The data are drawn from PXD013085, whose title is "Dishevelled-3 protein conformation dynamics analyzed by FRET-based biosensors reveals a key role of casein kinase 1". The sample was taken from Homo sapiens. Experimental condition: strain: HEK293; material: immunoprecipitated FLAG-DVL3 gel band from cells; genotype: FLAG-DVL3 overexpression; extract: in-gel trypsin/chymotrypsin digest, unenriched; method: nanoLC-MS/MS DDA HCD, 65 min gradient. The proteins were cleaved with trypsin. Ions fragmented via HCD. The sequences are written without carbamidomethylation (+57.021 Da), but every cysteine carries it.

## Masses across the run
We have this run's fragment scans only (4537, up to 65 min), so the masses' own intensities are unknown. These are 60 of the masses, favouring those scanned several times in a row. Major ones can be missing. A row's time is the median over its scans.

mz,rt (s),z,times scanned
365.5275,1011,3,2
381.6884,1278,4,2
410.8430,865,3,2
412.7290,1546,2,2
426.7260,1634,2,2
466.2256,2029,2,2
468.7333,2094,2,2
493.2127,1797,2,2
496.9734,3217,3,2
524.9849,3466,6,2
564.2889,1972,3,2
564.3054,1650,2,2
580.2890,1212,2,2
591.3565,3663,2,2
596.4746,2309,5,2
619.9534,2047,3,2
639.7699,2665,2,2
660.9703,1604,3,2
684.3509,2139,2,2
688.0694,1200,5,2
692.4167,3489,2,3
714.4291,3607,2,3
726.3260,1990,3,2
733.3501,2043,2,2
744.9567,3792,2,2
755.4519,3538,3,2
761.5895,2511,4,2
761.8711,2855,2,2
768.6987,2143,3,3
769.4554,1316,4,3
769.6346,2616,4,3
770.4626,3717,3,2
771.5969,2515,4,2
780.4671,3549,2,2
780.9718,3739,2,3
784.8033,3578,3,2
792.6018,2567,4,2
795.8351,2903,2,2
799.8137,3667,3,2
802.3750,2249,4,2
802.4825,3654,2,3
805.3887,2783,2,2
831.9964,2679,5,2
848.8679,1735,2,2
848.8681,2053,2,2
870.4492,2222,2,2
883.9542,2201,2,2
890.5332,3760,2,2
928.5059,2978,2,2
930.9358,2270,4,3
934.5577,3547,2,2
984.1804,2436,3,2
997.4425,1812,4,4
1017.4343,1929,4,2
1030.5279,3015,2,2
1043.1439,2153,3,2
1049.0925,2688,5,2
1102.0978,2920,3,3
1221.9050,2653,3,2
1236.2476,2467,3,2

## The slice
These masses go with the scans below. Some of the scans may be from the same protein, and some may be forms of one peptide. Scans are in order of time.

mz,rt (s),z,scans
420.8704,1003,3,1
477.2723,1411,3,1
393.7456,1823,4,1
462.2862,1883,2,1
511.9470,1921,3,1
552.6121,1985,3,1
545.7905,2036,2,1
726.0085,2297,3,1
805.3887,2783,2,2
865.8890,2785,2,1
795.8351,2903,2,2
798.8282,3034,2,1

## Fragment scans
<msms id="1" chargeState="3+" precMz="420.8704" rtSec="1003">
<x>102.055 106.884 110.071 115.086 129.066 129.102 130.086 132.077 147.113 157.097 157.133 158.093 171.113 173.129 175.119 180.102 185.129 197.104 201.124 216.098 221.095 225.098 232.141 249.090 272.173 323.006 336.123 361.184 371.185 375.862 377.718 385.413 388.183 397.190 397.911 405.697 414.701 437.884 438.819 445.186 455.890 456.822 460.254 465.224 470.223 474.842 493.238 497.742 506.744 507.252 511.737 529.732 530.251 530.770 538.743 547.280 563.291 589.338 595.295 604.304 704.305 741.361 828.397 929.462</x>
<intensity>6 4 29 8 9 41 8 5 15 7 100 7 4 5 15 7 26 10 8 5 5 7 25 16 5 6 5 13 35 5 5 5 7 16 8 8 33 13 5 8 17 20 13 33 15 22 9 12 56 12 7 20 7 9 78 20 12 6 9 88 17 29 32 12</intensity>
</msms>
Best hit: ALM[Oxidation]TSHGSVEGR
Assignment confidence: 0.99
Other possibilities: none close
From: Protein ECT2 (ECT2, Q9H8V3)
Peak labels: 157.133 a2; 604.304 y6; 538.743 y10++; 506.744 y10-CH4SO++; 371.185 y7++; 414.701 y8++; 465.224 y9++; 828.397 y8; 741.361 y7; 110.071 Imm-H; 185.129 b2; 232.141 y2; 529.732 y10-H2O++; 547.280 y5; 397.190 y11+++; 249.090 internal M[Oxidation]T; 175.119 y1; 460.254 y4; 361.184 y3; 197.104 internal SH-CO; 405.697 y8-H2O++; 530.251 y5-NH3; 225.098 internal SH; 158.093 y1-NH3; 102.055 Imm-E; 336.123 internal M[Oxidation]TS; 221.095 internal M[Oxidation]T-CO

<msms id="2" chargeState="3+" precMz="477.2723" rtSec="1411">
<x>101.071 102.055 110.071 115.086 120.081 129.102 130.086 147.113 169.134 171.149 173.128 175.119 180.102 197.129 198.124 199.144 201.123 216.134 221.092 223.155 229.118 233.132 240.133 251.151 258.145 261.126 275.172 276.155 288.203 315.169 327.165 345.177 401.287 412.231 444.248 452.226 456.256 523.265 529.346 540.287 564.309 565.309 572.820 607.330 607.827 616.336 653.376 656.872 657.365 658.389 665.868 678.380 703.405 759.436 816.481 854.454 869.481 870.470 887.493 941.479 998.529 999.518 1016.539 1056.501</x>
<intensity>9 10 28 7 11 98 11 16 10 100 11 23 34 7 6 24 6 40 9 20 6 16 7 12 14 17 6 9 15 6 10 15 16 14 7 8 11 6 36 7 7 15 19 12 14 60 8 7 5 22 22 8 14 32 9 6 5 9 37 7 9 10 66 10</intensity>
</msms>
Best hit: VVSKEQTEQILR
Assignment confidence: 0.99
Other possibilities: none close
From: Trifunctional purine biosynthetic protein adenosine-3 (GART, P22102)
Peak labels: 171.149 a2; 1016.539 y8; 616.336 y10++; 216.134 internal SK; 887.493 y7; 529.346 y4; 759.436 y6; 199.144 b2; 175.119 y1; 665.868 y11++; 658.389 y5; 572.820 y9++; 401.287 y3; 345.177 internal SKE; 288.203 y2; 607.827 y10-NH3++; 258.145 internal KE; 607.330 y10-H2O++; 999.518 y8-NH3; 327.165 internal SKE-H2O; 102.055 Imm-E; 101.071 Imm-Q; 870.470 y7-NH3; 998.529 y8-H2O; 444.248 y7++; 564.309 y9-NH3++; 240.133 internal KE-H2O; 656.872 y11-H2O++; 198.124 internal SK-H2O; 869.481 y7-H2O

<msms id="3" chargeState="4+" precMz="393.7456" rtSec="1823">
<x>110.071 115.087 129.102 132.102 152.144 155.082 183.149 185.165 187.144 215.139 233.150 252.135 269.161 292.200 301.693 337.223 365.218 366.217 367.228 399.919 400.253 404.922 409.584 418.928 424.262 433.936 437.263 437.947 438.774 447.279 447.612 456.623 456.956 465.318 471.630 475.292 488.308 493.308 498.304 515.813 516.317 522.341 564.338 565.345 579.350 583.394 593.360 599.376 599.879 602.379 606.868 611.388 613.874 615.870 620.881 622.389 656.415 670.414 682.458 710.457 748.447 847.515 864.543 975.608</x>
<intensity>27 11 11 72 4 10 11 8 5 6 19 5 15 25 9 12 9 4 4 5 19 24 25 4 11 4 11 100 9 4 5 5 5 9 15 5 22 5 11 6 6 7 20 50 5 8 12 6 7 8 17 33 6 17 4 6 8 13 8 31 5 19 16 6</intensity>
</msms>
Best hit: VLREIVHKPGPITL
Assignment confidence: 0.99
Other possibilities: none close
From: Segment polarity protein dishevelled homolog DVL-3 (DVL3, Q92997)
Peak labels: 132.102 y1; 565.345 b10++; 611.388 b5; 710.457 b6; 110.071 Imm-H; 409.584 b11+++; 488.308 b8++; 233.150 y2; 847.515 b7; 670.414 b12++; 593.360 y11-H2O++; 424.262 b7++; 498.304 b4; 155.082 internal PG; 365.218 internal PGPI; 185.165 a2; 583.394 a5; 682.458 a6; 975.608 b8; 613.874 b11++; 215.139 y2-H2O; 579.350 y6-H2O; 252.135 internal PGP; 447.612 b12+++ 13C; 447.279 b12+++

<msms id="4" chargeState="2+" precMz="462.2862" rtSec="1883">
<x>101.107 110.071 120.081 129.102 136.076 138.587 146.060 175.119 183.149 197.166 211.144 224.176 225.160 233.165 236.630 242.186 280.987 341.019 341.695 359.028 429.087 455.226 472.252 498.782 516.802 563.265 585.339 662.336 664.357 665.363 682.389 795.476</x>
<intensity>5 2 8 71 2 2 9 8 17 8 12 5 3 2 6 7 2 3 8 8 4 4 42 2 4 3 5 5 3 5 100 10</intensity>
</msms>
Best hit: KLPLPAER
Assignment confidence: 0.99
Other possibilities: none close
From: Segment polarity protein dishevelled homolog DVL-3 (DVL3, Q92997)
Peak labels: 682.389 y6; 472.252 y4; 183.149 internal LP-CO; 211.144 internal LP; 795.476 y7; 341.695 y6++; 175.119 y1; 242.186 b2; 236.630 y4++; 224.176 b2-H2O; 585.339 y5; 101.107 a1; 665.363 y6-NH3; 455.226 y4-NH3; 225.160 b2-NH3

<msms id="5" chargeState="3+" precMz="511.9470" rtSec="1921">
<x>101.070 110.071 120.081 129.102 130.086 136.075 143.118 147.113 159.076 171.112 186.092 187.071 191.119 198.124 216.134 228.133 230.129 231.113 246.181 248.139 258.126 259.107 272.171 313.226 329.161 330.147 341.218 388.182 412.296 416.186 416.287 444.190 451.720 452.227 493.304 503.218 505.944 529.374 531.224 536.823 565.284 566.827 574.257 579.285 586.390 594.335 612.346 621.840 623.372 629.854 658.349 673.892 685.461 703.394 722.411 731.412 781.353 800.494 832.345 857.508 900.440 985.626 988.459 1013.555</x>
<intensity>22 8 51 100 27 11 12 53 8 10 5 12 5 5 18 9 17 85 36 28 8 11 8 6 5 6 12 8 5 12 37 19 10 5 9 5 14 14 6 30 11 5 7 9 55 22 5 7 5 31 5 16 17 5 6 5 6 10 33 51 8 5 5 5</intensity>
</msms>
Best hit: QFADSKGDVGLGLVK
Assignment confidence: 0.99
Other possibilities: none close
From: Staphylococcal nuclease domain-containing protein 1 (SND1, Q7KZF4)
Peak labels: 129.102 y1-H2O; 586.390 y6; 147.113 y1; 857.508 y9; 120.081 Imm-F; 416.287 y4; 246.181 y2; 832.345 b8-NH3; 629.854 y13++; 536.823 y11++; 248.139 a2; 130.086 y1-NH3; 101.070 a1; 594.335 y12++; 444.190 b4-H2O; 216.134 internal SK; 685.461 y7; 529.374 y5; 505.944 parent-H2O+++; 143.118 internal GL-CO; 341.218 internal GLGL; 416.186 b8-H2O++; 187.071 internal AD; 259.107 b2-NH3; 800.494 y8; 171.112 internal GL; 228.133 internal GLG; 579.285 b12-H2O++; 493.304 y10++; 159.076 internal AD-CO; 388.182 internal DSKG; 258.126 b2-H2O; 330.147 b3-NH3; 531.224 b5-H2O; 329.161 b3-H2O; 198.124 internal SK-H2O; 703.394 y14++

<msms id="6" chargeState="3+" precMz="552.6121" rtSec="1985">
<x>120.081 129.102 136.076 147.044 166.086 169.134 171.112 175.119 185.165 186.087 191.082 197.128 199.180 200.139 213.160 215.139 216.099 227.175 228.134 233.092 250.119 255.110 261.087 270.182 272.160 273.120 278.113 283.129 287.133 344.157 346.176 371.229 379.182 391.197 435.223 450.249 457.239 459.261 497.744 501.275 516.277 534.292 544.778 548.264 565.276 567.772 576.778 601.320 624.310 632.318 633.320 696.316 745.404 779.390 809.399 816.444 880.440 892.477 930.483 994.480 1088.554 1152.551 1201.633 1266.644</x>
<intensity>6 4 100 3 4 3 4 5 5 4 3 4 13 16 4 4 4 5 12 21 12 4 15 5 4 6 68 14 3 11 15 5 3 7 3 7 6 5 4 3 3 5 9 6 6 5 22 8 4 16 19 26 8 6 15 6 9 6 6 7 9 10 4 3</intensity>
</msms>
Best hit: YNILGTNAIMDKM[Oxidation]R
Assignment confidence: 0.99
Other possibilities: none close
From: Heterogeneous nuclear ribonucleoprotein U-like protein 1 (HNRNPUL1, Q9BUJ2)
Peak labels: 136.076 Imm-Y; 278.113 b2; 696.316 y5; 576.778 y10++; 633.320 y11++; 632.318 y5-CH4SO; 200.139 internal NI-CO; 261.087 b2-NH3; 809.399 y6; 199.180 internal IL-CO; 250.119 a2; 228.134 internal NI; 344.157 internal GTNA; 1152.551 y10; 880.440 y7; 1088.554 y10-CH4SO; 544.778 y10-CH4SO++; 745.404 y6-CH4SO; 601.320 y11-CH4SO++; 450.249 y3; 994.480 y8; 391.197 b3; 816.444 y7-CH4SO; 548.264 y9++; 273.120 internal GTN; 565.276 y4; 930.483 y8-CH4SO; 227.175 internal IL; 175.119 y1; 567.772 y10-H2O++; 255.110 internal GTN-H2O; 272.160 internal LGT; 497.744 y8++; 171.112 internal LG; 1201.633 y11-CH4SO; 216.099 internal TN; 624.310 y11-H2O++; 186.087 internal NA; 501.275 y4-CH4SO; 287.133 internal TNA

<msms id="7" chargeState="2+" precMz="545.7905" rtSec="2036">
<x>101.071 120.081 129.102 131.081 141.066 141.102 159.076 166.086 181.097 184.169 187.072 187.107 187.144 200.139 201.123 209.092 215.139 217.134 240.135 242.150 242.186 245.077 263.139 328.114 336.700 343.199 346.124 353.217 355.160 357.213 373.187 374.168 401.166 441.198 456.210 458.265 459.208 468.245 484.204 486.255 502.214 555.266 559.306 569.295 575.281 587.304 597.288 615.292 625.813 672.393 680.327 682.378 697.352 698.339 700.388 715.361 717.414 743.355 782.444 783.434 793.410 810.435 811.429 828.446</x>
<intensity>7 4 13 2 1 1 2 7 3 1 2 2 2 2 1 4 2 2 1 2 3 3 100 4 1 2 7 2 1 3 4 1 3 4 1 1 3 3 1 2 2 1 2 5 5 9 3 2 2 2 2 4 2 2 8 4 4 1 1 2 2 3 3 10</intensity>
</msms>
Best hit: LKDETLQPF
Assignment confidence: 0.99
Other possibilities: none close
From: Pre-mRNA-splicing factor CWC22 homolog (CWC22, Q9HCG8)
Peak labels: 263.139 y2; 828.446 b7; 587.304 b5; 700.388 b6; 166.086 y1; 346.124 internal DET; 101.071 Imm-Q; 569.295 b5-H2O; 120.081 Imm-F; 328.114 internal DET-H2O; 682.378 b6-H2O; 373.187 y3-H2O; 810.435 b7-H2O; 242.186 b2; 357.213 b3; 468.245 b4-H2O; 459.208 internal DETL; 245.077 internal DE; 486.255 b4; 672.393 a6; 242.150 internal LQ; 215.139 internal TL; 559.306 a5; 187.144 internal TL-CO; 343.199 internal TLQ; 374.168 y3-NH3

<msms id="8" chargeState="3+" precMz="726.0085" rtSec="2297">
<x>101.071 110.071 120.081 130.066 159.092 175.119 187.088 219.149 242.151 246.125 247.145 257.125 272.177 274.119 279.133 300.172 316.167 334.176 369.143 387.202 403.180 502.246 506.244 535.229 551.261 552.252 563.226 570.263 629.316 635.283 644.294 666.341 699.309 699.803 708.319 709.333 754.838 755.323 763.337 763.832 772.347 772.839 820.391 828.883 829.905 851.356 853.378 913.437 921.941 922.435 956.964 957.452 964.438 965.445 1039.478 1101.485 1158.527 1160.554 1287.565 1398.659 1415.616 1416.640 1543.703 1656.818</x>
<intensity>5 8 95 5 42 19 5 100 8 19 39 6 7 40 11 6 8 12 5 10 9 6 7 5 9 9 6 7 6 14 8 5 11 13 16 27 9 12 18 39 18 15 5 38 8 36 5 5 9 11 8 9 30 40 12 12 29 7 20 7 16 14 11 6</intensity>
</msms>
Best hit: VFSWLQQEGHLSEEEMAR
Assignment confidence: 0.99
Other possibilities: none close
From: Trifunctional purine biosynthetic protein adenosine-3 (GART, P22102)
Peak labels: 219.149 a2; 120.081 Imm-F; 159.092 Imm-W; 965.445 y16++; 274.119 internal SW; 247.145 b2; 763.832 y13-NH3++; 828.883 y14++; 851.356 y7; 964.438 y8; 1158.527 y10; 1287.565 y11; 175.119 y1; 246.125 internal SW-CO; 772.347 y13++; 763.337 y13-H2O++; 708.319 y12++; 1415.616 y12; 635.283 y5; 699.803 y12-NH3++; 1101.485 y9; 334.176 b3; 1543.703 y13; 922.435 y15++ 13C; 699.309 y12-H2O++; 387.202 internal SWL; 551.261 y9++; 921.941 y15++; 644.294 y11++; 242.151 internal LQ; 316.167 b3-H2O; 110.071 Imm-H; 272.177 internal WL-CO; 506.244 y4; 502.246 b4-H2O; 257.125 internal QQ; 300.172 internal WL; 101.071 Imm-Q

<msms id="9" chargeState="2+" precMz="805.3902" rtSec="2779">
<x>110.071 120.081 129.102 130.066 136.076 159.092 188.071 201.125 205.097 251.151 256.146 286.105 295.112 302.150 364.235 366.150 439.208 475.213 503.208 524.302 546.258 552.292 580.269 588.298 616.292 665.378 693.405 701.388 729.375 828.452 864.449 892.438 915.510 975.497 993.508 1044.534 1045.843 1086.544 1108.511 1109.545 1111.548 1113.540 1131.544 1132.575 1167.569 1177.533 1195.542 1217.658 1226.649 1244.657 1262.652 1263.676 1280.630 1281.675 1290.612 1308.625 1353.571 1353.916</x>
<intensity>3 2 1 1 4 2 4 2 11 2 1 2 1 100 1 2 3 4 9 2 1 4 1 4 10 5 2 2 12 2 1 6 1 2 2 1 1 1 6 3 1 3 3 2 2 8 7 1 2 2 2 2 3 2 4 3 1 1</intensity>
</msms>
Best hit: M[Oxidation]FAHLLYTDSLPW
Assignment confidence: 0.99
Other possibilities: none close
From: Pre-mRNA-splicing factor CWC22 homolog (CWC22, Q9HCG8)
Peak labels: 302.150 y2; 729.375 b6; 205.097 y1; 616.292 b5; 503.208 b4; 1177.533 b10-H2O; 1195.542 b10; 1108.511 b9; 892.438 b7; 665.378 b6-CH4SO; 588.298 a5; 475.213 a4; 136.076 Imm-Y; 552.292 b5-CH4SO; 1290.612 b11-H2O; 1131.544 b10-CH4SO; 1280.630 a11; 1308.625 b11; 110.071 Imm-H; 439.208 b4-CH4SO; 159.092 Imm-W; 366.150 b3; 251.151 internal HL; 201.125 internal SL; 120.081 Imm-F; 864.449 a7; 295.112 b2; 364.235 internal HLL

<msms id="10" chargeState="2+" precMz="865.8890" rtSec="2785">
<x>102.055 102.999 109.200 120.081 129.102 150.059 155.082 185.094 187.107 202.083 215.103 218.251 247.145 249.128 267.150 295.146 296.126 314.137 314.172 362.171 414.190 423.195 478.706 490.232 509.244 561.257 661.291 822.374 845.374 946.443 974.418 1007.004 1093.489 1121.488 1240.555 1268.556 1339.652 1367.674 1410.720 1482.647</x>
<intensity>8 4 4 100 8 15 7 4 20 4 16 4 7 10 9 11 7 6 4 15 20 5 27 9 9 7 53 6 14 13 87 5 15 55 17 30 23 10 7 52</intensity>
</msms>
Best hit: RMAMGNPSEFFVDVM
Assignment confidence: 0.99
Other possibilities: none close
From: Segment polarity protein dishevelled homolog DVL-3 (DVL3, Q92997)
Peak labels: 120.081 Imm-F; 974.418 b9; 1121.488 b10; 661.291 b6; 1482.647 b13; 1268.556 b11; 478.706 b9-H2O++; 414.190 b8-H2O++; 187.107 internal VD-CO; 1240.555 a11; 215.103 internal VD; 1093.489 a10; 362.171 internal FVD; 150.059 y1; 845.374 b8; 295.146 internal FF; 249.128 y2; 490.232 b4; 509.244 internal FFVD; 267.150 internal FF-CO; 102.055 Imm-E; 296.126 internal PSE-H2O; 247.145 internal FV; 314.137 internal PSE; 423.195 b8++; 314.172 internal VDV; 185.094 internal PS

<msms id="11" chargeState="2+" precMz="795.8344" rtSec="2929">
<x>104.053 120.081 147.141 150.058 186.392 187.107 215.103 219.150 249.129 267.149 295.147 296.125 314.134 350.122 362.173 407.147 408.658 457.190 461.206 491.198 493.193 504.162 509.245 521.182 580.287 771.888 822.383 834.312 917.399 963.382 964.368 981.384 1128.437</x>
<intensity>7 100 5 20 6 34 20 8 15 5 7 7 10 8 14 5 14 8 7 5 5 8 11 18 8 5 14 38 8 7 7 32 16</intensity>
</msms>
Compared with scan 10, this peptide measures about 140.11 Da lighter. Shared peaks include that scan's y1 and y2. Shifted by that mass: that scan's b4 to 350.122 (b3 here), b6 to 521.182 (b5 here), b9 to 834.312 (b8 here), b10 to 981.384 (b9 here), b11 to 1128.437 (b10 here).
Best hit: M[Oxidation]AMGNPSEFFVDVM
Assignment confidence: 0.65
Other possibilities: MAM[Oxidation]GNPSEFFVDVM (prob. 0.35)
From: Segment polarity protein dishevelled homolog DVL-3 (DVL3, Q92997) (or a close relative)
Peak labels, taking the likeliest candidate: 120.081 Imm-F; 834.312 b8; 187.107 internal VD-CO; 981.384 b9; 215.103 internal VD; 150.058 y1; 521.182 b5; 1128.437 b10; 249.129 y2; 362.173 internal FVD; 314.134 internal PSE; 350.122 b3; 504.162 b5-NH3; 457.190 b5-CH4SO; 104.053 Imm-M; 461.206 internal PSEF; 964.368 b9-NH3; 296.125 internal PSE-H2O; 295.147 internal FF; 963.382 b9-H2O; 267.149 internal FF-CO; 407.147 b4; 493.193 a5

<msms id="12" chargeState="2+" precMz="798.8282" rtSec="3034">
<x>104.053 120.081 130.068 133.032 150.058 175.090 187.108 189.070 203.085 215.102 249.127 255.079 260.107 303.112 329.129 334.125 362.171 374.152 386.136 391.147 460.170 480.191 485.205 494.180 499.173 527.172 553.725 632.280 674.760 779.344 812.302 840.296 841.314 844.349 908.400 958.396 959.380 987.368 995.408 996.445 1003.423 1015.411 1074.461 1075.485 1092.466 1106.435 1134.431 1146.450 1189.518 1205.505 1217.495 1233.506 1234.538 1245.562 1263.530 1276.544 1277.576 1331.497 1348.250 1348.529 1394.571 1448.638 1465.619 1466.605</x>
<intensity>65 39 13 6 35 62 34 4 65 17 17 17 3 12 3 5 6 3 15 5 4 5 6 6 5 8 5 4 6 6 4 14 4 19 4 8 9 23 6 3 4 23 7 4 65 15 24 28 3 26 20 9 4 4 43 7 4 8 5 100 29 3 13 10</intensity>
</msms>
Against scan 10, the neutral mass is about 134.12 Da lighter. Recurring here: scan 10's y1 and y2. Moved by the same mass: that scan's b9 to 840.296 (b8 here), b10 to 987.368 (b9 here), b11 to 1134.431 (b10 here), b13 to 1348.529 (b12 here).
Best hit: MAMGNPSEFFVDVM + a sodium ion in place of a proton (+21.982 Da) (site open)
Assignment confidence: 0.90
Other possibilities: none close
From: Segment polarity protein dishevelled homolog DVL-3 (DVL3, Q92997) (or a close relative)
Peak labels: 1348.529 b12; 104.053 Imm-M; 1092.466 y9; 203.085 b2; 175.090 a2; 1263.530 y11; 120.081 Imm-F; 150.058 y1; 187.108 internal VD-CO; 1394.571 y12; 1205.505 a11; 1134.431 b10; 987.368 b9; 215.102 internal VD; 249.127 y2; 1106.435 a10; 840.296 b8; 1465.619 y13; 303.112 internal MGN; 1233.506 b11; 1331.497 b12-NH3; 1074.461 y9-H2O; 995.408 y8; 362.171 internal FVD; 334.125 b3; 391.147 b4; 812.302 a8; 189.070 internal MG; 260.107 internal AMG; 374.152 internal AMGN

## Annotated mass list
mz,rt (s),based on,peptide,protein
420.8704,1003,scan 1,ALM[Oxidation]TSHGSVEGR,ECT2
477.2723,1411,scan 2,VVSKEQTEQILR,GART
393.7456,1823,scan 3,VLREIVHKPGPITL,DVL3
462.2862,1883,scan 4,KLPLPAER,DVL3
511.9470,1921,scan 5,QFADSKGDVGLGLVK,SND1
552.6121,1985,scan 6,YNILGTNAIMDKM[Oxidation]R,HNRNPUL1
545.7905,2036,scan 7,LKDETLQPF,CWC22
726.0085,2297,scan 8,VFSWLQQEGHLSEEEMAR,GART
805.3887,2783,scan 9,M[Oxidation]FAHLLYTDSLPW,CWC22
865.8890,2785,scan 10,RMAMGNPSEFFVDVM,DVL3
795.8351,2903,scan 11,M[Oxidation]AMGNPSEFFVDVM (site uncertain),DVL3 (or a close relative)
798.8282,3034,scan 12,"MAMGNPSEFFVDVM, carrying a sodium ion in place of a proton (+21.982 Da) at an undetermined site",DVL3 (or a close relative)

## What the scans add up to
- Scans 2 and 8: 2 peptides of Trifunctional purine biosynthetic protein adenosine-3 (GART, P22102). These scans cover residues 712-729 and 740-751 of its 1010 residues.
- Scans 3, 4, 10, 11 and 12: 4 peptides of Segment polarity protein dishevelled homolog DVL-3 (DVL3, Q92997). These scans cover residues 20-27, 318-331 and 702-716 of its 716 residues. 1 of the peptides could also come from a close relative.
- Scans 7 and 9: 2 peptides of Pre-mRNA-splicing factor CWC22 homolog (CWC22, Q9HCG8). These scans cover residues 550-562 and 603-611 of its 908 residues.